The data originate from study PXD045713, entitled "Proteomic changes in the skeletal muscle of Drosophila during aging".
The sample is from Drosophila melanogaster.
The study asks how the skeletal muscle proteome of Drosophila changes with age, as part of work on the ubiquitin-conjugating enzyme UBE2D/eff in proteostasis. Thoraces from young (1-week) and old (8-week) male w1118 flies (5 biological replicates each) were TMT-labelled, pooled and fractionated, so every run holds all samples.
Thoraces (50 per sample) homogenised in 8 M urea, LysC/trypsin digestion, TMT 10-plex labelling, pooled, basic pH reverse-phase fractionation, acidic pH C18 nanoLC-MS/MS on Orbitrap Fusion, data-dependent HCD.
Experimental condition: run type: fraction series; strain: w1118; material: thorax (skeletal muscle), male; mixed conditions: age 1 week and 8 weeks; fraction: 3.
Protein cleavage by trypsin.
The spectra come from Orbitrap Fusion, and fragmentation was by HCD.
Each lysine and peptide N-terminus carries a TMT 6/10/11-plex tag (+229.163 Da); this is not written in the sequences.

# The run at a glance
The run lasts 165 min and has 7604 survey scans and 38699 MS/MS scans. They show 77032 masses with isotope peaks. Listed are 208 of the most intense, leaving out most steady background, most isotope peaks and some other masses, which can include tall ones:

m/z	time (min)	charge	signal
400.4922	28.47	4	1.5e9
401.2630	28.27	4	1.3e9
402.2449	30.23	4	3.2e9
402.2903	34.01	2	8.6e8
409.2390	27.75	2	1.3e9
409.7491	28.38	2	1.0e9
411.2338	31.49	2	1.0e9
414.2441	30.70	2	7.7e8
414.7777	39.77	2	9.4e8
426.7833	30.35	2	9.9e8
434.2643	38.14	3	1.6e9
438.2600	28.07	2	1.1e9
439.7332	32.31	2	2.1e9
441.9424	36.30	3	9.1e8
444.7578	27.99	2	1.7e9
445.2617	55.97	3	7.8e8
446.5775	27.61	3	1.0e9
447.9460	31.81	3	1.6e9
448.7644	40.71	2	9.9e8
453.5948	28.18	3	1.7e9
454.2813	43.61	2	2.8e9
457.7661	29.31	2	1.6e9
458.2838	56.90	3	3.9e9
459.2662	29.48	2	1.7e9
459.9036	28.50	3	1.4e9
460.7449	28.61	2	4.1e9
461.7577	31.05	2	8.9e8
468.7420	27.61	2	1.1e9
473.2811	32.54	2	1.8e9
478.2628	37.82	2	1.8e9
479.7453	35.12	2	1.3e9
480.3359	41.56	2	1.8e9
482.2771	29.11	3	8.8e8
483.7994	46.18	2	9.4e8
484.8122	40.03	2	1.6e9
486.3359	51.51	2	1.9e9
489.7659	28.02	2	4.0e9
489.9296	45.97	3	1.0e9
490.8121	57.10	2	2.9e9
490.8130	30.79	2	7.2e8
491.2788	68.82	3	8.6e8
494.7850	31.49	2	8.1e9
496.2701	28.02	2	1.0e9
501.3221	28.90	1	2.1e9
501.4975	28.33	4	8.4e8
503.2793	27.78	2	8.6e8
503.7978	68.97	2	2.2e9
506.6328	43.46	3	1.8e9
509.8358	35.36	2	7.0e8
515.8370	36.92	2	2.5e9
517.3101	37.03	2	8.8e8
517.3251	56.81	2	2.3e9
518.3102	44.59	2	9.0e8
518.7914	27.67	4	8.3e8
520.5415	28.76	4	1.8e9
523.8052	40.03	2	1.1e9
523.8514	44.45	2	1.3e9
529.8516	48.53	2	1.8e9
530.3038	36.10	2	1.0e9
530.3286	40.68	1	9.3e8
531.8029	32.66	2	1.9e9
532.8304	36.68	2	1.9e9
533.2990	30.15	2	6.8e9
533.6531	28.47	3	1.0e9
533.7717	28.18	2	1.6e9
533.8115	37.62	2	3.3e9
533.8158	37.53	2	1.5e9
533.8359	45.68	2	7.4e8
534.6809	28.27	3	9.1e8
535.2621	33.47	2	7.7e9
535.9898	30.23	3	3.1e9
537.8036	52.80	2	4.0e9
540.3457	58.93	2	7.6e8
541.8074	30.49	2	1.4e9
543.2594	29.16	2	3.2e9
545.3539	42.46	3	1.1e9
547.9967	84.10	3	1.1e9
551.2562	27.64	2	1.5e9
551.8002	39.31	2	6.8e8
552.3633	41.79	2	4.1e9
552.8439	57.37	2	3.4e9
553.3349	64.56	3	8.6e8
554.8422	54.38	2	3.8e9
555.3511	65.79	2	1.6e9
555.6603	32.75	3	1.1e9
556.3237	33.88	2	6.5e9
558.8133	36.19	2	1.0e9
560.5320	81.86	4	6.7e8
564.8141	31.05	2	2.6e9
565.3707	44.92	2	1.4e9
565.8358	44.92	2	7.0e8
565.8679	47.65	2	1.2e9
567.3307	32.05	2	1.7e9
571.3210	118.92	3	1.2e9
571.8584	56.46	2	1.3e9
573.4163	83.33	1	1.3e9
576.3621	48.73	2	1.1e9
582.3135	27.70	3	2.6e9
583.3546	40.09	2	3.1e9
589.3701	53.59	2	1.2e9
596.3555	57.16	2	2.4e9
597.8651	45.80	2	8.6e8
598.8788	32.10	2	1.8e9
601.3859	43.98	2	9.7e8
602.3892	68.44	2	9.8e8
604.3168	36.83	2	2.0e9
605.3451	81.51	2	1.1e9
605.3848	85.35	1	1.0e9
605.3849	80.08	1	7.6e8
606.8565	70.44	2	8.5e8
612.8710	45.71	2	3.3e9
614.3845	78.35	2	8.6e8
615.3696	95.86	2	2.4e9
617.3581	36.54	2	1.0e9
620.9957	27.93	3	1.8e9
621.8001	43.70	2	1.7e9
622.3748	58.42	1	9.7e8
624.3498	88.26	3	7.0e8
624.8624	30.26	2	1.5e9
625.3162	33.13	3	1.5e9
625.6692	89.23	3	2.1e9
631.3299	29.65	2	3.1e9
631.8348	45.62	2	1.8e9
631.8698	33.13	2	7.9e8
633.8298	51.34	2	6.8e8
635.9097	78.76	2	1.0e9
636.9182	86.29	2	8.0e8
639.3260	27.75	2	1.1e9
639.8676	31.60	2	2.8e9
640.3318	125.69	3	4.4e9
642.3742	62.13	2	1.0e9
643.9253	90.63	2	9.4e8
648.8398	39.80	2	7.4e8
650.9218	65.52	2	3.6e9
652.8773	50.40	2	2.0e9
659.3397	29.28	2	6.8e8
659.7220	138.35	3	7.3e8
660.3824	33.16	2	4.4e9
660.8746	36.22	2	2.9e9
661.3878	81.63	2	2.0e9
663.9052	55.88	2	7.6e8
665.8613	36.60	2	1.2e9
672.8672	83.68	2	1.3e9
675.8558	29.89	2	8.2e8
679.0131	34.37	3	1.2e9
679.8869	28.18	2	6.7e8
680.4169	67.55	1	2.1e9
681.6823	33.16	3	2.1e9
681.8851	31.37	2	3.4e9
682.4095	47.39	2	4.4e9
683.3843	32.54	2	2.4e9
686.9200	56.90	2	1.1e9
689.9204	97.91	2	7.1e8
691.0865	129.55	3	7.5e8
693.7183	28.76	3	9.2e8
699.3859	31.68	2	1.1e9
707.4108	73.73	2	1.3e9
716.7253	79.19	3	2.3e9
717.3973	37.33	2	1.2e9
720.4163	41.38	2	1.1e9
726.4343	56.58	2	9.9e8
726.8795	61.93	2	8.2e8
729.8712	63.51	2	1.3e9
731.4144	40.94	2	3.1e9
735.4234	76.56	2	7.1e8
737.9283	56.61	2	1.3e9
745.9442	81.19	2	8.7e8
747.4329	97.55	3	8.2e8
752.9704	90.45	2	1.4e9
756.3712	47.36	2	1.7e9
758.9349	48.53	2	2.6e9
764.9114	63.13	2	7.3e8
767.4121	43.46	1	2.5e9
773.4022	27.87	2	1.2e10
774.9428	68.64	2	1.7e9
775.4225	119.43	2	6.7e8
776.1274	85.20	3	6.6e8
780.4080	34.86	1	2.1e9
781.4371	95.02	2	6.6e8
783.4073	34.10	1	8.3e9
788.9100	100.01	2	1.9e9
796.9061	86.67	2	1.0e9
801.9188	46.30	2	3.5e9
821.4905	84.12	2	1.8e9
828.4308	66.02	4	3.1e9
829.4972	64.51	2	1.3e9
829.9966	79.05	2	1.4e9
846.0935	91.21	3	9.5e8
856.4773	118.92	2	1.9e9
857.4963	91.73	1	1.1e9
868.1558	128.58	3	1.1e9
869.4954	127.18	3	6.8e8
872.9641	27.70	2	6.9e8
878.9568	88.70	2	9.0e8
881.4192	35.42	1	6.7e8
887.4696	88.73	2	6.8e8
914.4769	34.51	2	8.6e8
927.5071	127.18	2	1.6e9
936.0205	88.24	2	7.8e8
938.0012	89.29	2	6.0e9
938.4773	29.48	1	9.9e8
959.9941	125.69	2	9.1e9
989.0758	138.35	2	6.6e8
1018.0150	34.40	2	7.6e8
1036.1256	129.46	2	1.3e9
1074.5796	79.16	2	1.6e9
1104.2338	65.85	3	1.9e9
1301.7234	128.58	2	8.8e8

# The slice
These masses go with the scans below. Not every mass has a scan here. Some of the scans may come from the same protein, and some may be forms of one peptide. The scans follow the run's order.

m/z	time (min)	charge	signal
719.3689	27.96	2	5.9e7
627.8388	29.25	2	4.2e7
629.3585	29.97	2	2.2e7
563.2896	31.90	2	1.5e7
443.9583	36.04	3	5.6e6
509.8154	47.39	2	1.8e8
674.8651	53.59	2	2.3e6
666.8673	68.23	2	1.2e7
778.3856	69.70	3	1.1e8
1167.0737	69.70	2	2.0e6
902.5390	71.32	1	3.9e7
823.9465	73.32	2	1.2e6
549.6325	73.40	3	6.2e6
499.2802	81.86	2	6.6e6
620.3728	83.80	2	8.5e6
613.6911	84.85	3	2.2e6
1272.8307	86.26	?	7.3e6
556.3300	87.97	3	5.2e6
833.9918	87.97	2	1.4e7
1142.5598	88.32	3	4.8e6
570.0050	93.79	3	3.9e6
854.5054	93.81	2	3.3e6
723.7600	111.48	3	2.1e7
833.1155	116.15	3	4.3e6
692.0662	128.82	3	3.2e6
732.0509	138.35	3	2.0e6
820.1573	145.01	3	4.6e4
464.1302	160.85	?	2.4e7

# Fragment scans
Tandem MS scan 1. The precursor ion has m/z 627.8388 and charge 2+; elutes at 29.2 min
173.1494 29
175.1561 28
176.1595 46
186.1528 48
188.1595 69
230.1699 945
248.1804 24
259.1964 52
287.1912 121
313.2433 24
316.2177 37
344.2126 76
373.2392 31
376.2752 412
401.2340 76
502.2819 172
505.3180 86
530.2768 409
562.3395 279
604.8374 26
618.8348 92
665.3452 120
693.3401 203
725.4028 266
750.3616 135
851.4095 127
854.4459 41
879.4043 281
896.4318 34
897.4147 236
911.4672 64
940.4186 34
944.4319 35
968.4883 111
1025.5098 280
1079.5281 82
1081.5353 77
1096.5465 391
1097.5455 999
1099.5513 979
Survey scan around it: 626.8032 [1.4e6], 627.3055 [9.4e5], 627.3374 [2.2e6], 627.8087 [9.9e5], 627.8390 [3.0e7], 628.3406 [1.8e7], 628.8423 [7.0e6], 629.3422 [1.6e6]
Labelled peaks: 376.2752 [y1+ +K], 505.3180 [y2+ +E], 562.3395 [y3+ +G], 725.4028 [y4+ +Y], 854.4459 [y5+ +E], 911.4672 [y6+ +G], 968.4883 [y7+ +G], 287.1912 [b1+ +G], 344.2126 [b2+ +G], 401.2340 [b3+ +G], 530.2768 [b4+ +E], 693.3401 [b5+ +Y], 750.3616 [b6+ +G], 879.4043 [b7+ +E], 259.1964 [a1+], 316.2177 [a2+], 373.2392 [a3+], 502.2819 [a4+], 665.3452 [a5+], 851.4095 [a7+], 618.8348 [precursor-H2O++], 230.1699 [cleaved tag]
Best hit: GGGEYGEK, 99%
Protein: Prolyl endopeptidase (Dmel\CG5355, Q9VKW5)

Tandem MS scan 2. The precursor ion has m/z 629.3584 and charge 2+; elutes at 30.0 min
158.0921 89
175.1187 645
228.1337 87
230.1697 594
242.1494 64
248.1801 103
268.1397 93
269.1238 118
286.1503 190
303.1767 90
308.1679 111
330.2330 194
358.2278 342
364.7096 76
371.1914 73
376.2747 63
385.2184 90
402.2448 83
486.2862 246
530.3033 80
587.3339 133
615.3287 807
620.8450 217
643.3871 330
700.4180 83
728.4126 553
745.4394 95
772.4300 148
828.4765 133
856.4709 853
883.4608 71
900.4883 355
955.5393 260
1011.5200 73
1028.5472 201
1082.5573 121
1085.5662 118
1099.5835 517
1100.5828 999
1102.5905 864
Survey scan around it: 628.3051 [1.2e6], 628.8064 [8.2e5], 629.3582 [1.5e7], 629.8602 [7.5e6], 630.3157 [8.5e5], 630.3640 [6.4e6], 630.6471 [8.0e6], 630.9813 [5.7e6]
Labelled peaks: 175.1187 [y1+ +R], 303.1767 [y2+ +Q], 402.2448 [y3+ +V], 530.3033 [y4+ +Q], 643.3871 [y5+ +L], 772.4300 [y6+ +E], 900.4883 [y7+ +Q], 358.2278 [b1+ +Q], 486.2862 [b2+ +Q], 615.3287 [b3+ +E], 728.4126 [b4+ +L], 856.4709 [b5+ +Q], 955.5393 [b6+ +V], 158.0921 [y1-NH3+], 286.1503 [y2-NH3+], 385.2184 [y3-NH3+], 883.4608 [y7-NH3+], 330.2330 [a1+], 587.3339 [a3+], 700.4180 [a4+], 828.4765 [a5+], 620.8450 [precursor-NH3++], 228.1337 [int. QV], 242.1494 [int. LQ], 371.1914 [int. QEL], 230.1697 [cleaved tag]
Best hit: QQELQVQR, 99%
Protein: LD34489p (CG30420, Q7K3E0)

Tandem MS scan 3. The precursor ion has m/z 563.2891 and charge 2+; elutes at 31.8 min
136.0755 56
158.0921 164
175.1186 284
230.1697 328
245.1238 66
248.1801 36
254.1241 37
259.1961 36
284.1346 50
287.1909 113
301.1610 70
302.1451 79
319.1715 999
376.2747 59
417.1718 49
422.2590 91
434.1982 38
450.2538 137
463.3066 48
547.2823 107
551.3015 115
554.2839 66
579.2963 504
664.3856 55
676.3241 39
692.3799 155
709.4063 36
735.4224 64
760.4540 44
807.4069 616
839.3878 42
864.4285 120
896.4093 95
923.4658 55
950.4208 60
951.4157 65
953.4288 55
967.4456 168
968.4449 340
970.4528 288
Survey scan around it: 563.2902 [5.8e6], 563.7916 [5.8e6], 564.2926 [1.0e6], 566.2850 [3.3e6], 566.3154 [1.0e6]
Labelled peaks: 175.1186 [y1+ +R], 319.1715 [y3+ +GS], 434.1982 [y4+ +D], 547.2823 [y5+ +L], 676.3241 [y6+ +E], 839.3878 [y7+ +Y], 287.1909 [b1+ +G], 450.2538 [b2+ +Y], 579.2963 [b3+ +E], 692.3799 [b4+ +L], 807.4069 [b5+ +D], 864.4285 [b6+ +G], 158.0921 [y1-NH3+], 245.1238 [y2-NH3+], 301.1610 [y3-H2O+], 302.1451 [y3-NH3+], 417.1718 [y4-NH3+], 259.1961 [a1+], 422.2590 [a2+], 551.3015 [a3+], 664.3856 [a4+], 554.2839 [precursor-H2O++], 136.0755 [Imm-Y], 230.1697 [cleaved tag]
Best hit: GYELDGSR, 99%
Protein: GH23407p (NimB4, Q9VJU8)

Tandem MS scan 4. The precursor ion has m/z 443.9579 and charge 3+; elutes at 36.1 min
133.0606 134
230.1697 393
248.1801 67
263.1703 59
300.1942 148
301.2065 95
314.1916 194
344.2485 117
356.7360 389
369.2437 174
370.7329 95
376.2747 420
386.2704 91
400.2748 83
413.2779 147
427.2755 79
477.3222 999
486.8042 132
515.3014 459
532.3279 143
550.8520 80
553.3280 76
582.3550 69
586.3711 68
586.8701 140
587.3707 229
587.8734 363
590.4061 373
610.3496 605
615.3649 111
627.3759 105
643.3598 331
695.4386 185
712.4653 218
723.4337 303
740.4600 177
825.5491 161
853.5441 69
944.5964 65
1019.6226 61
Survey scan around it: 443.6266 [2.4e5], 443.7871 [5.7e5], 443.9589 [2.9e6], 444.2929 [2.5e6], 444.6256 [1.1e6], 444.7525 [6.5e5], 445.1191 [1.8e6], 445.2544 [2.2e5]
Labelled peaks: 376.2747 [y1+ +K], 477.3222 [y2+ +T], 590.4061 [y3+ +L], 627.3759 [b3+ +LFH], 314.1916 [b3++], 740.4600 [b4+ +L], 370.7329 [b4++], 853.5441 [b5+ +L], 427.2755 [b5++], 712.4653 [a4+], 825.5491 [a5+], 230.1697 [cleaved tag]
Best hit: LFHLLTK, 45%
Protein: Uncharacterized protein (Gag-pol polyprotein) (gag-pol, Q8MNR4), if the peptide is right

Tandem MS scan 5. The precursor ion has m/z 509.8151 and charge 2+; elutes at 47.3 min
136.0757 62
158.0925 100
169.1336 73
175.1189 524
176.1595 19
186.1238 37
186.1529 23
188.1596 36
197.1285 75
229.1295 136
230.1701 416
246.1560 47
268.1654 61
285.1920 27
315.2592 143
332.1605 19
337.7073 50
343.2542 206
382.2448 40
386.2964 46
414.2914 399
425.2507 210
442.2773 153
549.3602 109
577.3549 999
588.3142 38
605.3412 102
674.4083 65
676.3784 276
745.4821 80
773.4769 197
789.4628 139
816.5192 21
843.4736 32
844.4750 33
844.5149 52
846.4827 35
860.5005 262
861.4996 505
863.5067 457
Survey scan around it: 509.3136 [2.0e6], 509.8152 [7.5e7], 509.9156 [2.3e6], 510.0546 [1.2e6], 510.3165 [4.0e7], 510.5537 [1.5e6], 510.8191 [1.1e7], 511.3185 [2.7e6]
Labelled peaks: 175.1189 [y1+ +R], 246.1560 [y2+ +A], 442.2773 [y4+ +PV], 605.3412 [y5+ +Y], 676.3784 [y6+ +A], 343.2542 [b1+ +L], 414.2914 [b2+ +A], 577.3549 [b3+ +Y], 674.4083 [b4+ +P], 773.4769 [b5+ +V], 844.5149 [b6+ +A], 158.0925 [y1-NH3+], 229.1295 [y2-NH3+], 425.2507 [y4-NH3+], 588.3142 [y5-NH3+], 315.2592 [a1+], 386.2964 [a2+], 549.3602 [a3+], 745.4821 [a5+], 816.5192 [a6+], 169.1336 [int. PV-CO], 197.1285 [int. PV], 268.1654 [int. PVA], 332.1605 [int. AYP], 136.0757 [Imm-Y], 230.1701 [cleaved tag]
Best hit: LAYPVAR, 99%
Protein: Prolyl endopeptidase (Dmel\CG5355, Q9VKW5)

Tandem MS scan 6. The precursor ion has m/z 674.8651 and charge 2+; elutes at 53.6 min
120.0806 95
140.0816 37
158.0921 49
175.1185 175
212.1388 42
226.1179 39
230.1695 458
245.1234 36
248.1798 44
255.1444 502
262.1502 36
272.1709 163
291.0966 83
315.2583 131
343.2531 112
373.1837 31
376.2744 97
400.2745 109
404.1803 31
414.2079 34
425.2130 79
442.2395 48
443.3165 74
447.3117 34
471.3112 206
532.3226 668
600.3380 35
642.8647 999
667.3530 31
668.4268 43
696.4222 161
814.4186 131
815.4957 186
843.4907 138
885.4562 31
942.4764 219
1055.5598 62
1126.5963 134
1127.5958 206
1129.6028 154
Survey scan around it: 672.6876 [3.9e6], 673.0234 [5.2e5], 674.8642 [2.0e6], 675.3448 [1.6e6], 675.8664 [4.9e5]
Labelled peaks: 175.1185 [y1+ +R], 262.1502 [y2+ +S], 343.2531 [b1+ +I], 400.2745 [b2+ +G], 471.3112 [b3+ +A], 696.4222 [b5+ +PQ], 843.4907 [b6+ +F], 158.0921 [y1-NH3+], 245.1234 [y2-NH3+], 442.2395 [y4-CH4SO+], 814.4186 [y7-CH4SO+], 885.4562 [y8-CH4SO+], 942.4764 [y9-CH4SO+], 315.2583 [a1+], 443.3165 [a3+], 668.4268 [a5+], 815.4957 [a6+], 642.8647 [precursor-CH4SO++], 226.1179 [int. GAP], 373.1837 [int. PQF], 120.0806 [Imm-F], 230.1695 [cleaved tag]
Best hit: IGAPQFPM[Oxidation]SR, 99%
Protein: GH01974p (Nepl15, Q95U74)

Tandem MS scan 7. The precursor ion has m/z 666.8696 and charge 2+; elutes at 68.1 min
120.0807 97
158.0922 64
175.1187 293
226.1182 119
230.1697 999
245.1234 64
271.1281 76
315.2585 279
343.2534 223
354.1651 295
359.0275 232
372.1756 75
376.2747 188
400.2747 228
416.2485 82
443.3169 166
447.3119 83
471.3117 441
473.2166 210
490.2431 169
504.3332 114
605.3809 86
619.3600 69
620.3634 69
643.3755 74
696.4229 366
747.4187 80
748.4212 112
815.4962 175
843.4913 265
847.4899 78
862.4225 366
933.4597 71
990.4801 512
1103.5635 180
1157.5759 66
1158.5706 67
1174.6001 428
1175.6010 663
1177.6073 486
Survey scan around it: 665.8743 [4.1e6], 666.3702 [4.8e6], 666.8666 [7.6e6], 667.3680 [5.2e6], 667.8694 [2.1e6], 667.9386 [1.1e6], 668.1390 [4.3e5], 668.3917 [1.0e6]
Against scan 6, this peptide measures about 15.99 Da lighter. Shared peaks include that scan's b1+, b2+, b3+, b5+, b6+ and y1+.
Labelled peaks: 175.1187 [y1+ +R], 490.2431 [y4+ +PMS], 862.4225 [y7+ +PQF], 933.4597 [y8+ +A], 990.4801 [y9+ +G], 343.2534 [b1+ +I], 400.2747 [b2+ +G], 471.3117 [b3+ +A], 696.4229 [b5+ +PQ], 843.4913 [b6+ +F], 158.0922 [y1-NH3+], 245.1234 [y2-NH3+], 473.2166 [y4-NH3+], 315.2585 [a1+], 443.3169 [a3+], 815.4962 [a6+], 226.1182 [int. PQ], 120.0807 [Imm-F], 230.1697 [cleaved tag]
Best hit: IGAPQFPMSR, 99%
Protein: GH01974p (Nepl15, Q95U74)

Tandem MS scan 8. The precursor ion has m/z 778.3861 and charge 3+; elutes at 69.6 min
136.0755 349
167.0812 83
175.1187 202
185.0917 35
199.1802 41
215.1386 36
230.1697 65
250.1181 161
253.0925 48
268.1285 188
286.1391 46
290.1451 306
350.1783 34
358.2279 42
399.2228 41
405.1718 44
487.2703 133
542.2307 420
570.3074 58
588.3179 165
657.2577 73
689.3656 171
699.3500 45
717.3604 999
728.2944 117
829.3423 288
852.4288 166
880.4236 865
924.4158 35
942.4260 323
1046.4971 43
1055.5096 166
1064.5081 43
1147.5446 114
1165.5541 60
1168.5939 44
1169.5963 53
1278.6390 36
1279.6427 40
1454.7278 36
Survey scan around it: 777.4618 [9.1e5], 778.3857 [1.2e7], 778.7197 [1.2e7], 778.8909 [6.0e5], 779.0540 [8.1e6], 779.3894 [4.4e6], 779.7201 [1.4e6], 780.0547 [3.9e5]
Labelled peaks: 175.1187 [y1+ +R], 290.1451 [y2+ +D], 405.1718 [y3+ +D], 542.2307 [y4+ +H], 657.2577 [y5+ +D], 728.2944 [y6+ +A], 829.3423 [y7+ +T], 942.4260 [y8+ +L], 1055.5096 [y9+ +I], 1168.5939 [y10+ +L], 358.2279 [b2+ +GA], 487.2703 [b3+ +E], 588.3179 [b4+ +T], 717.3604 [b5+ +E], 880.4236 [b6+ +Y], 1064.5081 [b8+ +PS], 1165.5541 [b9+ +T], 1278.6390 [b10+ +L], 924.4158 [y8-H2O+], 570.3074 [b4-H2O+], 699.3500 [b5-H2O+], 1046.4971 [b8-H2O+], 1147.5446 [b9-H2O+], 689.3656 [a5+], 852.4288 [a6+], 167.0812 [int. PS-H2O], 185.0917 [int. PS], 215.1386 [int. TL], 253.0925 [int. DH], 268.1285 [int. PST-H2O], 286.1391 [int. PST], 399.2228 [int. PSTL], 136.0755 [Imm-Y], 230.1697 [cleaved tag], 1169.5963 [y10+ isotope], 1279.6427 [b10+ isotope]
Best hit: GAETEYPSTLILTADHDDR, 99%
Protein: Prolyl endopeptidase (Dmel\CG5355, Q9VKW5)

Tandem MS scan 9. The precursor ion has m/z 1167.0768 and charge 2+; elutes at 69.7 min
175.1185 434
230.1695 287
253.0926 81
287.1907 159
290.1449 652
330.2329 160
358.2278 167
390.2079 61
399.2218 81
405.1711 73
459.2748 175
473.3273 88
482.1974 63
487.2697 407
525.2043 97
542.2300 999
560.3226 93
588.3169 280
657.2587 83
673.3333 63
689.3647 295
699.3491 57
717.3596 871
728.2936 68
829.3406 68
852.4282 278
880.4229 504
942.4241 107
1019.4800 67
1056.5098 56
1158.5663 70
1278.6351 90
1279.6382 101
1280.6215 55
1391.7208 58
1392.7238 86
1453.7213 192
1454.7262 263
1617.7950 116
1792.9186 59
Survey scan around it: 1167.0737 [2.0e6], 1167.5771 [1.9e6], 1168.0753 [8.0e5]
The same neutral mass as scan 8, at another charge and at about the same time. Shared peaks include scan 8's y1+, y2+, y3+, y4+, y5+, y6+, y7+ and y8+.
Labelled peaks: 175.1185 [y1+ +R], 290.1449 [y2+ +D], 405.1711 [y3+ +D], 542.2300 [y4+ +H], 657.2587 [y5+ +D], 728.2936 [y6+ +A], 829.3406 [y7+ +T], 942.4241 [y8+ +L], 1453.7213 [y13+], 287.1907 [b1+ +G], 358.2278 [b2+ +A], 487.2697 [b3+ +E], 588.3169 [b4+ +T], 717.3596 [b5+ +E], 880.4229 [b6+ +Y], 1278.6351 [b10+], 1391.7208 [b11+ +I], 525.2043 [y4-NH3+], 699.3491 [b5-H2O+], 330.2329 [a2+], 459.2748 [a3+], 560.3226 [a4+], 689.3647 [a5+], 852.4282 [a6+], 1158.5663 [precursor-NH3++], 253.0926 [int. DH], 399.2218 [int. PSTL], 230.1695 [cleaved tag], 1279.6382 [b10+ isotope], 1392.7238 [b11+ isotope], 1454.7262 [y13+ isotope]
Best hit: GAETEYPSTLILTADHDDR, 99%
Protein: Prolyl endopeptidase (Dmel\CG5355, Q9VKW5)

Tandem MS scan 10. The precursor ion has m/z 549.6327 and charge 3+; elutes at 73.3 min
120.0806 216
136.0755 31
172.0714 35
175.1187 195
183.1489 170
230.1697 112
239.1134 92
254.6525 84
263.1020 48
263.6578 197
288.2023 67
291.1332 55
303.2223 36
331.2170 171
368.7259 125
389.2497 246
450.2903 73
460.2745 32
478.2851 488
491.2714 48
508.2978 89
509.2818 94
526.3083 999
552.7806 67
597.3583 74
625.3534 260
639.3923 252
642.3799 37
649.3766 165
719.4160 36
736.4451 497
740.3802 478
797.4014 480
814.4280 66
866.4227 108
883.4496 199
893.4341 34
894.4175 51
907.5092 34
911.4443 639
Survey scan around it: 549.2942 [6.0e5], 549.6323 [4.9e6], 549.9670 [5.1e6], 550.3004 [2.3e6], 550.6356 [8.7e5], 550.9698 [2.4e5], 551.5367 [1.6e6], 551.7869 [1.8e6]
Labelled peaks: 175.1187 [y1+ +R], 288.2023 [y2+ +L], 389.2497 [y3+ +T], 526.3083 [y4+ +H], 263.6578 [y4++], 639.3923 [y5+ +I], 736.4451 [y6+ +P], 368.7259 [y6++], 907.5092 [y8+ +GN], 331.2170 [b1+ +T], 478.2851 [b2+ +F], 625.3534 [b3+ +F], 740.3802 [b4+ +D], 797.4014 [b5+ +G], 911.4443 [b6+ +N], 508.2978 [y4-H2O+], 509.2818 [y4-NH3+], 254.6525 [y4-H2O++], 719.4160 [y6-NH3+], 460.2745 [b2-H2O+], 893.4341 [b6-H2O+], 894.4175 [b6-NH3+], 303.2223 [a1+], 450.2903 [a2+], 597.3583 [a3+], 883.4496 [a6+], 172.0714 [int. GN], 239.1134 [int. HT], 263.1020 [int. FD], 120.0806 [Imm-F], 230.1697 [cleaved tag]
Best hit: TFFDGNPIHTLR, 99%
Protein: Chaoptin (chp, P12024)

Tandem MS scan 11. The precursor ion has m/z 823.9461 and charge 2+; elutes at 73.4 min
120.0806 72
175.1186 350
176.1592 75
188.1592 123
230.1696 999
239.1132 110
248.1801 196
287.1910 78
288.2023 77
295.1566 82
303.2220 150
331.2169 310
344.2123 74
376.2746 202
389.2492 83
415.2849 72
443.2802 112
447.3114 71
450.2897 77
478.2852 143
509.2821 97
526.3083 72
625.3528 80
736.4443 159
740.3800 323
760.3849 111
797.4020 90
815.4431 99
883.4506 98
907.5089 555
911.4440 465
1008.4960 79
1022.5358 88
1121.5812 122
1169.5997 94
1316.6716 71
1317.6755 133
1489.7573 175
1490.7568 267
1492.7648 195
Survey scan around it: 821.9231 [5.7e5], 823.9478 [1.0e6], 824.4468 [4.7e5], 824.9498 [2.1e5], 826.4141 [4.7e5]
Same neutral mass as scan 10, in a different charge state and at about the same time. Shared peaks include scan 10's b5+, b6+, y1+, y2+, y3+, y4+, y6+ and y8+.
Labelled peaks: 175.1186 [y1+ +R], 288.2023 [y2+ +L], 389.2492 [y3+ +T], 526.3083 [y4+ +H], 736.4443 [y6+ +PI], 907.5089 [y8+ +GN], 1022.5358 [y9+ +D], 1169.5997 [y10+ +F], 1316.6716 [y11+ +F], 331.2169 [b1+ +T], 478.2852 [b2+ +F], 625.3528 [b3+ +F], 740.3800 [b4+ +D], 797.4020 [b5+ +G], 911.4440 [b6+ +N], 1008.4960 [b7+ +P], 1121.5812 [b8+ +I], 509.2821 [y4-NH3+], 303.2220 [a1+], 450.2897 [a2+], 883.4506 [a6+], 239.1132 [int. HT], 120.0806 [Imm-F], 230.1696 [cleaved tag]
Best hit: TFFDGNPIHTLR, 99%
Protein: Chaoptin (chp, P12024)

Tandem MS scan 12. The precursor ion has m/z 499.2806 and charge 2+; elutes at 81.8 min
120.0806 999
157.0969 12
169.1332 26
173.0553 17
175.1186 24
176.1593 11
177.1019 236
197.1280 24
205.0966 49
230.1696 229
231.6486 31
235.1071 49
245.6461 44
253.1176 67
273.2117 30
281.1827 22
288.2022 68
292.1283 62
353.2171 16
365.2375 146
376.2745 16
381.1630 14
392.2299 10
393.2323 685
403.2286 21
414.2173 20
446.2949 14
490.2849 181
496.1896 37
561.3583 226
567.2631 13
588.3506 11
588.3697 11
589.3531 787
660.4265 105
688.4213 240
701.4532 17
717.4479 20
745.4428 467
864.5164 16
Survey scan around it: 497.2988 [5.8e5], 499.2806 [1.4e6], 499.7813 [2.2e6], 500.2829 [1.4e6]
Labelled peaks: 253.1176 [y2+ +FS], 393.2323 [b1+ +Y], 490.2849 [b2+ +P], 589.3531 [b3+ +V], 688.4213 [b4+ +V], 745.4428 [b5+ +G], 235.1071 [y2-H2O+], 292.1283 [y3-H2O+], 365.2375 [a1+], 561.3583 [a3+], 660.4265 [a4+], 717.4479 [a5+], 157.0969 [int. VG], 169.1332 [int. PV-CO], 177.1019 [int. GF-CO], 197.1280 [int. PV], 205.0966 [int. GF], 353.2171 [int. PVVG], 120.0806 [Imm-F], 230.1696 [cleaved tag]
Best hit: YPVVGFS, 55%
Protein: Protein arginine methyltransferase NDUFAF7 homolog, mitochondrial (CG17726, Q9VGR2), if the peptide is right

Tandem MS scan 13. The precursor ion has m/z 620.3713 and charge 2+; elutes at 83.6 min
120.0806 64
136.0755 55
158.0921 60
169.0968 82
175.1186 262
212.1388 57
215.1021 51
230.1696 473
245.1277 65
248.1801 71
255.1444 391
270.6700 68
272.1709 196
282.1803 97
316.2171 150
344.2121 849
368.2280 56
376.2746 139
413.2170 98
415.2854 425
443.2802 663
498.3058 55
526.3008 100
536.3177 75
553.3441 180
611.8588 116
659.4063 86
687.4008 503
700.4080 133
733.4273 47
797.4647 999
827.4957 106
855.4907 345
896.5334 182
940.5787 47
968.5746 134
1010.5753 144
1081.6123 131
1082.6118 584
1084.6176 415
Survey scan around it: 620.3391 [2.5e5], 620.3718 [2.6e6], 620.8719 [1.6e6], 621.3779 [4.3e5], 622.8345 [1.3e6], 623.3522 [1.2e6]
Labelled peaks: 175.1186 [y1+ +R], 272.1709 [y2+ +P], 553.3441 [y5+ +PAL], 700.4080 [y6+ +F], 797.4647 [y7+ +P], 896.5334 [y8+ +V], 344.2121 [b1+ +N], 443.2802 [b2+ +V], 687.4008 [b4+ +PF], 855.4907 [b6+ +PA], 968.5746 [b7+ +L], 158.0921 [y1-NH3+], 255.1444 [y2-NH3+], 368.2280 [y3-NH3+], 536.3177 [y5-NH3+], 316.2171 [a1+], 415.2854 [a2+], 659.4063 [a4+], 827.4957 [a6+], 940.5787 [a7+], 611.8588 [precursor-NH3++], 169.0968 [int. PA], 245.1277 [int. PF], 282.1803 [int. PAL], 413.2170 [int. PFPA], 526.3008 [int. PFPAL], 120.0806 [Imm-F], 230.1696 [cleaved tag]
Best hit: NVPFPALPR, 99%
Protein: Chaoptin (chp, P12024)

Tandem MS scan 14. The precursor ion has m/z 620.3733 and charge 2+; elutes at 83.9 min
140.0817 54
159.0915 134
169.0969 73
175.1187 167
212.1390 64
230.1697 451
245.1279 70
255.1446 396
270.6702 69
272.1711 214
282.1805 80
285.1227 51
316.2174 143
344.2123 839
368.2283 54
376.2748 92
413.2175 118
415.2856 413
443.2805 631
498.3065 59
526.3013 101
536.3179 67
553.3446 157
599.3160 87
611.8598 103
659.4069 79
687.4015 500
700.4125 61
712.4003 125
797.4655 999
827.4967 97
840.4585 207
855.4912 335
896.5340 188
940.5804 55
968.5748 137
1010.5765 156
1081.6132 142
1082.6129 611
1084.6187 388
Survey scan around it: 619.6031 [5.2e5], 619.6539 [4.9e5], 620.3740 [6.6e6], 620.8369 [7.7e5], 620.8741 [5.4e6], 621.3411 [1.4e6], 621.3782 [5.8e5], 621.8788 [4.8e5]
Same precursor as scan 13 and at about the same time. Recurring here: scan 13's b6+, b7+, y1+, y2+, y5+, y6+, y7+ and y8+.
Labelled peaks: 175.1187 [y1+ +R], 272.1711 [y2+ +P], 553.3446 [y5+ +PAL], 700.4125 [y6+ +F], 797.4655 [y7+ +P], 896.5340 [y8+ +V], 344.2123 [b1+ +N], 443.2805 [b2+ +V], 687.4015 [b4+ +PF], 855.4912 [b6+ +PA], 968.5748 [b7+ +L], 255.1446 [y2-NH3+], 368.2283 [y3-NH3+], 536.3179 [y5-NH3+], 316.2174 [a1+], 415.2856 [a2+], 659.4069 [a4+], 827.4967 [a6+], 940.5804 [a7+], 611.8598 [precursor-NH3++], 169.0969 [int. PA], 245.1279 [int. PF], 282.1805 [int. PAL], 413.2175 [int. PFPA], 526.3013 [int. PFPAL], 230.1697 [cleaved tag]
Best hit: NVPFPALPR, 99%
Protein: Chaoptin (chp, P12024)

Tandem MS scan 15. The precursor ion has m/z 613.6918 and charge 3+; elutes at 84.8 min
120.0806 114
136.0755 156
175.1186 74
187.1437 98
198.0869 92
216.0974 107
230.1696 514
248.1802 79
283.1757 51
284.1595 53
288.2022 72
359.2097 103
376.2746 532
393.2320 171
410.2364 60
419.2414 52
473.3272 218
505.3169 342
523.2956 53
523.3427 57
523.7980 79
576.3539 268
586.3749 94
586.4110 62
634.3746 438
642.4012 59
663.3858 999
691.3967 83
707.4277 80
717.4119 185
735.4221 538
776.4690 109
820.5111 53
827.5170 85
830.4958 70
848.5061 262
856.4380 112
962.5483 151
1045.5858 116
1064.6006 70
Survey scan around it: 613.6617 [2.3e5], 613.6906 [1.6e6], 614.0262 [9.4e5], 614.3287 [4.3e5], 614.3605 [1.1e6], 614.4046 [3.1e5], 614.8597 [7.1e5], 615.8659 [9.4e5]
Labelled peaks: 376.2746 [y1+ +K], 505.3169 [y2+ +E], 576.3539 [y3+ +A], 663.3858 [y4+ +S], 776.4690 [y5+ +I], 393.2320 [b1+ +Y], 634.3746 [b3+ +LQ], 735.4221 [b4+ +T], 848.5061 [b5+ +L], 962.5483 [b6+ +N], 717.4119 [b4-H2O+], 830.4958 [b5-H2O+], 1045.5858 [b7-H2O+], 707.4277 [a4+], 820.5111 [a5+], 198.0869 [int. NT-H2O], 216.0974 [int. NT], 136.0755 [Imm-Y], 230.1696 [cleaved tag]
Best hit: YLQTLNTISAEK, 99%
Protein: Band 7 protein CG42540 (CG42540, Q9VZA4)

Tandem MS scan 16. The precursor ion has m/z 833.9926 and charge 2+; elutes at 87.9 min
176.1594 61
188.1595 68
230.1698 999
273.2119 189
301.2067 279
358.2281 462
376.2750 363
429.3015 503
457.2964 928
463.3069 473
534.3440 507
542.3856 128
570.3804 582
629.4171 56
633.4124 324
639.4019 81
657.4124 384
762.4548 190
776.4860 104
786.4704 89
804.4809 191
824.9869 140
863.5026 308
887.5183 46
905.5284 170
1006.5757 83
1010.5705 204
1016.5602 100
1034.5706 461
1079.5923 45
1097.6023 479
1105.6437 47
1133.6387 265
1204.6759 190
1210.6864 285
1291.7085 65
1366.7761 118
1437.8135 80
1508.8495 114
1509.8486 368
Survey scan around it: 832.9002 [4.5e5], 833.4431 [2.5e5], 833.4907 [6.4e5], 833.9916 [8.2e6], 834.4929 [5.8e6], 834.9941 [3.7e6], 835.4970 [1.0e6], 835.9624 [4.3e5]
Labelled peaks: 376.2750 [y1+ +K], 463.3069 [y2+ +S], 534.3440 [y3+ +A], 633.4124 [y4+ +V], 762.4548 [y5+ +E], 863.5026 [y6+ +T], 1010.5705 [y7+ +F], 1097.6023 [y8+ +S], 1210.6864 [y9+ +I], 1366.7761 [y11+ +GV], 301.2067 [b1+ +A], 358.2281 [b2+ +G], 457.2964 [b3+ +V], 570.3804 [b4+ +I], 657.4124 [b5+ +S], 804.4809 [b6+ +F], 905.5284 [b7+ +T], 1034.5706 [b8+ +E], 1133.6387 [b9+ +V], 1204.6759 [b10+ +A], 1291.7085 [b11+ +S], 1079.5923 [y8-H2O+], 639.4019 [b5-H2O+], 786.4704 [b6-H2O+], 887.5183 [b7-H2O+], 1016.5602 [b8-H2O+], 273.2119 [a1+], 429.3015 [a3+], 542.3856 [a4+], 629.4171 [a5+], 776.4860 [a6+], 1006.5757 [a8+], 1105.6437 [a9+], 824.9869 [precursor-H2O++], 230.1698 [cleaved tag]
Best hit: AGVISFTEVASK, 99%
Protein: CG3603-PA (CG3603, B4F631)

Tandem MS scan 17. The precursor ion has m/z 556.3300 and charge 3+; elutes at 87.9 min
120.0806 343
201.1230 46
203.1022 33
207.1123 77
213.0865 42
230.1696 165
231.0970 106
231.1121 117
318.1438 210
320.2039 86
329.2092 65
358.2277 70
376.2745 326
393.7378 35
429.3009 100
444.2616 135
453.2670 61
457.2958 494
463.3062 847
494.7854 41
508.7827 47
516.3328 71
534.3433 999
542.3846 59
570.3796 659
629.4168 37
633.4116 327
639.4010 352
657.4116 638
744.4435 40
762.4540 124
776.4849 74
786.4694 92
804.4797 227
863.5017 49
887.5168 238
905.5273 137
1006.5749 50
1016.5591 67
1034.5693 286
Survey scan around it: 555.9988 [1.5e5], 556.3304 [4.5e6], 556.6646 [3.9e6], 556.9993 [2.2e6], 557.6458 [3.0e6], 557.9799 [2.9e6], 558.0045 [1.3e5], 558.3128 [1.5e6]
Same neutral mass as scan 16, at another charge and at about the same time. Shared peaks include scan 16's b7+, b8+, y1+, y2+, y3+, y4+, y5+ and y6+.
Labelled peaks: 376.2745 [y1+ +K], 463.3062 [y2+ +S], 534.3433 [y3+ +A], 633.4116 [y4+ +V], 762.4540 [y5+ +E], 863.5017 [y6+ +T], 358.2277 [b2+ +AG], 457.2958 [b3+ +V], 570.3796 [b4+ +I], 657.4116 [b5+ +S], 804.4797 [b6+ +F], 905.5273 [b7+ +T], 1034.5693 [b8+ +E], 516.3328 [y3-H2O+], 744.4435 [y5-H2O+], 639.4010 [b5-H2O+], 786.4694 [b6-H2O+], 887.5168 [b7-H2O+], 1016.5591 [b8-H2O+], 429.3009 [a3+], 542.3846 [a4+], 629.4168 [a5+], 776.4849 [a6+], 1006.5749 [a8+], 201.1230 [int. IS], 203.1022 [int. TE-CO], 213.0865 [int. TE-H2O], 231.0970 [int. TE], 120.0806 [Imm-F], 230.1696 [cleaved tag]
Best hit: AGVISFTEVASK, 99%
Protein: CG3603-PA (CG3603, B4F631)

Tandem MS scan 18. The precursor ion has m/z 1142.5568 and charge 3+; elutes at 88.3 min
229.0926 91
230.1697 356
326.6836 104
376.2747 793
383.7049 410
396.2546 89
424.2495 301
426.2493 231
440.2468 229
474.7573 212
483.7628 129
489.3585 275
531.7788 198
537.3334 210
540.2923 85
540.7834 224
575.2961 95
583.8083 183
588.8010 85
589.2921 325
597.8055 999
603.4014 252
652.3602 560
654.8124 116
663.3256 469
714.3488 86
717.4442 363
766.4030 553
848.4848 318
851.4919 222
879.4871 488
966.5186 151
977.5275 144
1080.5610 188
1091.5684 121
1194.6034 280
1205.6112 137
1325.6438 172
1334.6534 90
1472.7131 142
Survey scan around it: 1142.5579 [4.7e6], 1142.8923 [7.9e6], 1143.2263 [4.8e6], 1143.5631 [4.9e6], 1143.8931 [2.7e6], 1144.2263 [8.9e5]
Labelled peaks: 376.2747 [y1+ +K], 489.3585 [y2+ +I], 603.4014 [y3+ +N], 717.4442 [y4+ +N], 848.4848 [y5+ +M], 977.5275 [y6+ +E], 1091.5684 [y7+ +N], 1205.6112 [y8+ +N], 1334.6534 [y9+ +E], 424.2495 [b2+ +GH], 537.3334 [b3+ +L], 652.3602 [b4+ +D], 326.6836 [b4++], 766.4030 [b5+ +N], 383.7049 [b5++], 879.4871 [b6+ +I], 440.2468 [b6++], 966.5186 [b7+ +S], 483.7628 [b7++], 1080.5610 [b8+ +N], 540.7834 [b8++], 1194.6034 [b9+ +N], 597.8055 [b9++], 1325.6438 [b10+ +M], 663.3256 [b10++], 1472.7131 [b11+ +F], 474.7573 [b7-H2O++], 531.7788 [b8-H2O++], 588.8010 [b9-H2O++], 589.2921 [b9-NH3++], 654.8124 [b10-NH3++], 396.2546 [a2+], 851.4919 [a6+], 229.0926 [int. NN], 230.1697 [cleaved tag]
Best hit: GHLDNISNNMFIGATNYENNEMNNIK, 99%
Protein: Aconitate hydratase, mitochondrial (mAcon1, Q9VIE8)

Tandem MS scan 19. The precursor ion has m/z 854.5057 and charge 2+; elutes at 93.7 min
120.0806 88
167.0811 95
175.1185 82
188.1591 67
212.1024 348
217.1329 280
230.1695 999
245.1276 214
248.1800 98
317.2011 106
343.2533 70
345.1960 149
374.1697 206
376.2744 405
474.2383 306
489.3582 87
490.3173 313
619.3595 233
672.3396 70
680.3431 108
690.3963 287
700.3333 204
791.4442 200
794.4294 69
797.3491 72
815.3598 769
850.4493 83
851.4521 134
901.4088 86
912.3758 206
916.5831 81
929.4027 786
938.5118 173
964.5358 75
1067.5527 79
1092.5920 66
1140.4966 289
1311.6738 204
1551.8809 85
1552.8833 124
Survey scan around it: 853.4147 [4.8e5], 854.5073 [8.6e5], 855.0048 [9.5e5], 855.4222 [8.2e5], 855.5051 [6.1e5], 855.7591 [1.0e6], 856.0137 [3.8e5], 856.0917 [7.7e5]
Labelled peaks: 376.2744 [y1+ +K], 489.3582 [y2+ +L], 317.2011 [b1+ +S], 680.3431 [b4+ +FSE], 850.4493 [b6+ +LG], 120.0806 [Imm-F], 230.1695 [cleaved tag]
Best hit: SFSELGLQQLK, 90%
Protein: Terminal uridylyltransferase Tailor (Tailor, Q9VI58)

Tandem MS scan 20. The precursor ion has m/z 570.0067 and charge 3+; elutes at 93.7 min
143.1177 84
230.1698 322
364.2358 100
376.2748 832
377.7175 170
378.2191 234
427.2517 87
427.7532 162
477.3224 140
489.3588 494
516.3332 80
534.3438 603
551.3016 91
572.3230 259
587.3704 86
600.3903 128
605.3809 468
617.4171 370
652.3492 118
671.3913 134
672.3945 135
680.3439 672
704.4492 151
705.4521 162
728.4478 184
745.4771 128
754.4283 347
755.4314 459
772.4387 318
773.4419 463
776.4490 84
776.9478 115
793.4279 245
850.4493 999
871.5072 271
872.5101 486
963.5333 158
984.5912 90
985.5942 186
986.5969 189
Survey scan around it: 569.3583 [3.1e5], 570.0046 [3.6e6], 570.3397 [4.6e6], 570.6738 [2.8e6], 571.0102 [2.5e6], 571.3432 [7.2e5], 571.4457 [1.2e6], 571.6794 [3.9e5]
The same neutral mass as scan 19, at another charge and at about the same time. Shared peaks include scan 19's b4+, b6+, y1+ and y2+.
Labelled peaks: 376.2748 [y1+ +K], 489.3588 [y2+ +L], 617.4171 [y3+ +Q], 745.4771 [y4+ +Q], 551.3016 [b3+ +SFS], 680.3439 [b4+ +E], 793.4279 [b5+ +L], 850.4493 [b6+ +G], 963.5333 [b7+ +L], 600.3903 [y3-NH3+], 728.4478 [y4-NH3+], 652.3492 [a4+], 230.1698 [cleaved tag]
Best hit: SFSELGLQQLK, 99%
Protein: Terminal uridylyltransferase Tailor (Tailor, Q9VI58)

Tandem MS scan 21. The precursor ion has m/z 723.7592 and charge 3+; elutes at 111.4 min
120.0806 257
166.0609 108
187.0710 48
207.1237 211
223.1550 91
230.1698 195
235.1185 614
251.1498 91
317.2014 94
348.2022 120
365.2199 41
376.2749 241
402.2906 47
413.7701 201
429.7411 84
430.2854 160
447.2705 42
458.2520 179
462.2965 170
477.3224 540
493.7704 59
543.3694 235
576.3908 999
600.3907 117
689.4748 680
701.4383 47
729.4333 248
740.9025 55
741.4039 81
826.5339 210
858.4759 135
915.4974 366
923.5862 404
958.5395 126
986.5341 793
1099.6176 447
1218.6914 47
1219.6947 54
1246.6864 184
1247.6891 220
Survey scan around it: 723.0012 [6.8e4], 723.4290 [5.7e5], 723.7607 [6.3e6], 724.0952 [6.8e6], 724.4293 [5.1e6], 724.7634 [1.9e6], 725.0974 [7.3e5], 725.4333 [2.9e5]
Labelled peaks: 376.2749 [y1+ +K], 477.3224 [y2+ +T], 576.3908 [y3+ +V], 689.4748 [y4+ +I], 826.5339 [y5+ +H], 413.7701 [y5++], 923.5862 [y6+ +P], 462.2965 [y6++], 317.2014 [b1+ +S], 430.2854 [b2+ +I], 543.3694 [b3+ +L], 600.3907 [b4+ +G], 729.4333 [b5+ +E], 858.4759 [b6+ +E], 915.4974 [b7+ +G], 986.5341 [b8+ +A], 1099.6176 [b9+ +L], 1246.6864 [b10+ +F], 740.9025 [b12++ +PH], 402.2906 [a2+], 701.4383 [a5+], 958.5395 [a8+], 1218.6914 [a10+], 187.0710 [int. GE], 207.1237 [int. PH-CO], 223.1550 [int. HI-CO], 235.1185 [int. PH], 251.1498 [int. HI], 348.2022 [int. PHI], 447.2705 [int. PHIV], 120.0806 [Imm-F], 230.1698 [cleaved tag], 741.4039 [b12++ isotope], 1219.6947 [a10+ isotope], 1247.6891 [b10+ isotope]
Best hit: SILGEEGALFPHIVTK, 99%
Protein: Uncharacterized protein, isoform C (Dmel\CG30122, E1JGL8)

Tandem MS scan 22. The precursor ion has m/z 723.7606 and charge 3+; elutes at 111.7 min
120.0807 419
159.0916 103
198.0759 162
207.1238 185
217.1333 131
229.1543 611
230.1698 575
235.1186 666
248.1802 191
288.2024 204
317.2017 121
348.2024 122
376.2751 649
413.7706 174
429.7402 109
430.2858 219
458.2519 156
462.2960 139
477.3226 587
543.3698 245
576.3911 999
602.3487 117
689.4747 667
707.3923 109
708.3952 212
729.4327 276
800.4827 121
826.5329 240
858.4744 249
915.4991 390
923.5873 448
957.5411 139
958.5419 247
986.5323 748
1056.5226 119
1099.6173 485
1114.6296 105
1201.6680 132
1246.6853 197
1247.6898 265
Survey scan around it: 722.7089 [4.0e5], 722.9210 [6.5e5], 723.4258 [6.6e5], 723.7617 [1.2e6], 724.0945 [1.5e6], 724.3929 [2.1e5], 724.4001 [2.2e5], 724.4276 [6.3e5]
The same precursor as scan 21 and at about the same time. Recurring here: that scan's y1+, y2+, y3+, y4+, y5+, y5++, y6+ and y6++.
Labelled peaks: 376.2751 [y1+ +K], 477.3226 [y2+ +T], 576.3911 [y3+ +V], 689.4747 [y4+ +I], 826.5329 [y5+ +H], 413.7706 [y5++], 923.5873 [y6+ +P], 462.2960 [y6++], 317.2017 [b1+ +S], 430.2858 [b2+ +I], 543.3698 [b3+ +L], 729.4327 [b5+ +GE], 858.4744 [b6+ +E], 915.4991 [b7+ +G], 986.5323 [b8+ +A], 1099.6173 [b9+ +L], 1246.6853 [b10+ +F], 958.5419 [a8+], 207.1238 [int. PH-CO], 235.1186 [int. PH], 348.2024 [int. PHI], 120.0807 [Imm-F], 230.1698 [cleaved tag], 1247.6898 [b10+ isotope]
Best hit: SILGEEGALFPHIVTK, 99%
Protein: Uncharacterized protein, isoform C (Dmel\CG30122, E1JGL8)

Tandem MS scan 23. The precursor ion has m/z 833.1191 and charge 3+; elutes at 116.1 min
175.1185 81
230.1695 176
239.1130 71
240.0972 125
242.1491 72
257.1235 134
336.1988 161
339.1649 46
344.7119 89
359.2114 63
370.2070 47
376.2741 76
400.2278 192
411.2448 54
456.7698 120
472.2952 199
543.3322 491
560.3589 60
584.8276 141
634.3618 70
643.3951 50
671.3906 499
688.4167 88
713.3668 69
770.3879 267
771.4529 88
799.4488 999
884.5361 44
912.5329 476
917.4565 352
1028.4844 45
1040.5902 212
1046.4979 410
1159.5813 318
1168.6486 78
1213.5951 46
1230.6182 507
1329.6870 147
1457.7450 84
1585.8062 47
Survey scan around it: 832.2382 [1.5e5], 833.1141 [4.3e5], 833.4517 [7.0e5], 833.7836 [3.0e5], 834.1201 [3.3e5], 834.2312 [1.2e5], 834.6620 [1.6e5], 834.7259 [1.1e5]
Labelled peaks: 175.1185 [y1+ +R], 411.2448 [y3+ +HV], 713.3668 [y6+ +SNT], 770.3879 [y7+ +G], 917.4565 [y8+ +F], 1046.4979 [y9+ +E], 1159.5813 [y10+ +I], 1230.6182 [y11+ +A], 1329.6870 [y12+ +V], 1457.7450 [y13+ +Q], 1585.8062 [y14+ +Q], 359.2114 [b1+ +E], 472.2952 [b2+ +L], 543.3322 [b3+ +A], 671.3906 [b4+ +Q], 799.4488 [b5+ +Q], 912.5329 [b6+ +I], 1040.5902 [b7+ +Q], 1168.6486 [b8+ +Q], 1028.4844 [y9-H2O+], 1213.5951 [y11-NH3+], 643.3951 [a4+], 771.4529 [a5+], 884.5361 [a6+], 239.1130 [int. TH], 242.1491 [int. QI], 257.1235 [int. QQ], 370.2070 [int. QQI], 230.1695 [cleaved tag]
Best hit: ELAQQIQQVAIEFGSNTHVR, 99%
Protein: RNA helicase (DmRH5, Q8MZI3)

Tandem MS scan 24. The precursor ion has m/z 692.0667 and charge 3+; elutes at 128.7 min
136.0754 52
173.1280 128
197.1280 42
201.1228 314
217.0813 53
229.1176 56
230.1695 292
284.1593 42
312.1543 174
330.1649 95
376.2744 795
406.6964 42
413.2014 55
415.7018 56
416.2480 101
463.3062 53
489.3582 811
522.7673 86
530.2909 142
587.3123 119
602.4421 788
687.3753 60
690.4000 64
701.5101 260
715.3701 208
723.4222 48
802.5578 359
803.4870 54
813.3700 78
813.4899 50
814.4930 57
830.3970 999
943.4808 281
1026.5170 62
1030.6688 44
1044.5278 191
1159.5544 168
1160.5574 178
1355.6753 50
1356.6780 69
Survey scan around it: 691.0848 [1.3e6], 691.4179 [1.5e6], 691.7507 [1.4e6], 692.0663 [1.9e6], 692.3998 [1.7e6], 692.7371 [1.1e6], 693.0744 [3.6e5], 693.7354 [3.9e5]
Labelled peaks: 376.2744 [y1+ +K], 489.3582 [y2+ +I], 602.4421 [y3+ +L], 701.5101 [y4+ +V], 802.5578 [y5+ +T], 1030.6688 [y7+ +DL], 416.2480 [b1+ +W], 530.2909 [b2+ +N], 587.3123 [b3+ +G], 715.3701 [b4+ +Q], 830.3970 [b5+ +D], 943.4808 [b6+ +L], 1044.5278 [b7+ +T], 1159.5544 [b8+ +D], 813.3700 [b5-NH3+], 1026.5170 [b7-H2O+], 1355.6753 [b10-H2O+], 687.3753 [a4+], 173.1280 [int. TV-CO], 201.1228 [int. TV], 217.0813 [int. TD], 229.1176 [int. DL], 312.1543 [int. DLT-H2O], 330.1649 [int. DLT], 230.1695 [cleaved tag], 1160.5574 [b8+ isotope], 1356.6780 [b10-H2O+ isotope]
Best hit: WNGQDLTDLTVLIK, 99%
Protein: Aconitate hydratase, mitochondrial (mAcon1, Q9VIE8)

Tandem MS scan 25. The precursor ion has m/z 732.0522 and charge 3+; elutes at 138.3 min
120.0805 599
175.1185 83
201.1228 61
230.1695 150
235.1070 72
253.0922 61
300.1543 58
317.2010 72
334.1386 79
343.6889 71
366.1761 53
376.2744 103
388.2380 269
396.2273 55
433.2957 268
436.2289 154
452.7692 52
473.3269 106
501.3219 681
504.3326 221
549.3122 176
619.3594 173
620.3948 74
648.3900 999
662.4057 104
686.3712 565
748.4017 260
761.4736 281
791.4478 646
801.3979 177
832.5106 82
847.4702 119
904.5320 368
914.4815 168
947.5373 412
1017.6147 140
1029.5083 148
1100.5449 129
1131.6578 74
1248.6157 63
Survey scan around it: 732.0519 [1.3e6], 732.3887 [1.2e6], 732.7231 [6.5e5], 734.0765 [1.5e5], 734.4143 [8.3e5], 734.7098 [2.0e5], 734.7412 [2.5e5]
Labelled peaks: 175.1185 [y1+ +R], 436.2289 [y3+ +NF], 549.3122 [y4+ +I], 686.3712 [y5+ +H], 343.6889 [y5++], 801.3979 [y6+ +D], 914.4815 [y7+ +L], 1029.5083 [y8+ +D], 1100.5449 [y9+ +A], 317.2010 [b1+ +S], 388.2380 [b2+ +A], 501.3219 [b3+ +I], 648.3900 [b4+ +F], 761.4736 [b5+ +L], 832.5106 [b6+ +A], 947.5373 [b7+ +D], 473.3269 [a3+], 620.3948 [a4+], 253.0922 [int. DH], 300.1543 [int. LAD], 334.1386 [int. ADF], 366.1761 [int. LDH], 120.0805 [Imm-F], 230.1695 [cleaved tag]
Best hit: SAIFLADFADLDHINFR, 99%
Protein: Uncharacterized protein, isoform C (BEST:GM10035, Q7PLP5)

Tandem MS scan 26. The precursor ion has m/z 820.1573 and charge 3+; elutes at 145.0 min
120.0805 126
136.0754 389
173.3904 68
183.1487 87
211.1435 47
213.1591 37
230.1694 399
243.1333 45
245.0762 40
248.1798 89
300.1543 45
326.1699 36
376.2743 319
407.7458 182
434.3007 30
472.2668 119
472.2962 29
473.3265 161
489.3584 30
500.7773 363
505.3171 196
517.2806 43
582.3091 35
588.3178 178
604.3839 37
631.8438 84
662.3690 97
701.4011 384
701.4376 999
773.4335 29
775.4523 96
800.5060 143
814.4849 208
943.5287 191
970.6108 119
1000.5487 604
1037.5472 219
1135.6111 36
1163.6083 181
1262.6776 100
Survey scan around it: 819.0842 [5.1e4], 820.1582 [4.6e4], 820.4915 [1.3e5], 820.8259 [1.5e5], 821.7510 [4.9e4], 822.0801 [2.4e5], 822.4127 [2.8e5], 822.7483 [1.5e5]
Labelled peaks: 376.2743 [y1+ +K], 505.3171 [y2+ +E], 604.3839 [y3+ +V], 701.4376 [y4+ +P], 800.5060 [y5+ +V], 970.6108 [y7+ +GL], 517.2806 [b3+ +DTA], 588.3178 [b4+ +A], 701.4011 [b5+ +L], 814.4849 [b6+ +L], 943.5287 [b7+ +E], 1000.5487 [b8+ +G], 1163.6083 [b9+ +Y], 1262.6776 [b10+ +V], 1135.6111 [a9+], 213.1591 [int. VL], 243.1333 [int. LE], 300.1543 [int. LEG], 326.1699 [int. PVE], 136.0754 [Imm-Y], 230.1694 [cleaved tag]
Best hit: DTAALLEGYVLIGLVPVEK, 99%
Protein: Uncharacterized protein, isoform C (Dmel\CG30122, E1JGL8)

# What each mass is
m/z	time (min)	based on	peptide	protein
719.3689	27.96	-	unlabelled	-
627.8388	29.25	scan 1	GGGEYGEK	Prolyl endopeptidase (Q9VKW5)
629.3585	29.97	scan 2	QQELQVQR	LD34489p (Q7K3E0)
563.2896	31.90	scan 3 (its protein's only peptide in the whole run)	GYELDGSR	NimB4 (rests on one peptide)
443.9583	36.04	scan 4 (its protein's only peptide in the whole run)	LFHLLTK (only a guess)	gag-pol, if the peptide is right (rests on one peptide)
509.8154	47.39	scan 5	LAYPVAR	Prolyl endopeptidase (Q9VKW5)
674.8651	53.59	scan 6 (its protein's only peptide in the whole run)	IGAPQFPM[Oxidation]SR	Nepl15 (rests on one peptide)
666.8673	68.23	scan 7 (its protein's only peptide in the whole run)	IGAPQFPMSR	Nepl15 (rests on one peptide)
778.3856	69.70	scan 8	GAETEYPSTLILTADHDDR	Prolyl endopeptidase (Q9VKW5)
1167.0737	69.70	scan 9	GAETEYPSTLILTADHDDR	Prolyl endopeptidase (Q9VKW5)
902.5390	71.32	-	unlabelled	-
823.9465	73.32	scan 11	TFFDGNPIHTLR	chp
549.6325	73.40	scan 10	TFFDGNPIHTLR	chp
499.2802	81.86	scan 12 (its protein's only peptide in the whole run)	YPVVGFS (uncertain)	CG17726, if the peptide is right (rests on one peptide)
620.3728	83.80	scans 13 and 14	NVPFPALPR	chp
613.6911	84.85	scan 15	YLQTLNTISAEK	CG42540
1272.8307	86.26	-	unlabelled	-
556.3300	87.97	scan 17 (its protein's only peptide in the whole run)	AGVISFTEVASK	CG3603-PA (B4F631) (rests on one peptide)
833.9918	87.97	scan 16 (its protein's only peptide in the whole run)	AGVISFTEVASK	CG3603-PA (B4F631) (rests on one peptide)
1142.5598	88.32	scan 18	GHLDNISNNMFIGATNYENNEMNNIK	mAcon1
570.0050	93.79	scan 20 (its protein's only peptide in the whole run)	SFSELGLQQLK	Tailor (rests on one peptide)
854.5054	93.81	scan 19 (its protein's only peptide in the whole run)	SFSELGLQQLK	Tailor (rests on one peptide)
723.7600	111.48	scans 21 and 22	SILGEEGALFPHIVTK	Uncharacterized protein, isoform C (E1JGL8)
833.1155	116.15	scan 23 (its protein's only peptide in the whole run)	ELAQQIQQVAIEFGSNTHVR	DmRH5 (rests on one peptide)
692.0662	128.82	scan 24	WNGQDLTDLTVLIK	mAcon1
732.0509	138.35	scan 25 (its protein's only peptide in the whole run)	SAIFLADFADLDHINFR	Uncharacterized protein, isoform C (Q7PLP5) (rests on one peptide)
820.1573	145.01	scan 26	DTAALLEGYVLIGLVPVEK	Uncharacterized protein, isoform C (E1JGL8)
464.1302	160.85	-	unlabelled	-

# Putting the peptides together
- Scans 1, 5, 8 and 9: 3 peptides of Prolyl endopeptidase (Dmel\CG5355, Q9VKW5). These scans cover residues 48-54, 551-558 and 670-688 of its 756 residues.
- Scans 10, 11, 13 and 14: 2 peptides of Chaoptin (chp, P12024). These scans cover residues 66-74 and 307-318 of its 1315 residues.
- Scans 18 and 24: 2 peptides of Aconitate hydratase, mitochondrial (mAcon1, Q9VIE8). These scans cover residues 582-595 and 616-641 of its 787 residues.
- Scans 21, 22 and 26: 2 peptides of Uncharacterized protein, isoform C (Dmel\CG30122, E1JGL8). These scans cover residues 452-467 and 675-693 of its 1272 residues.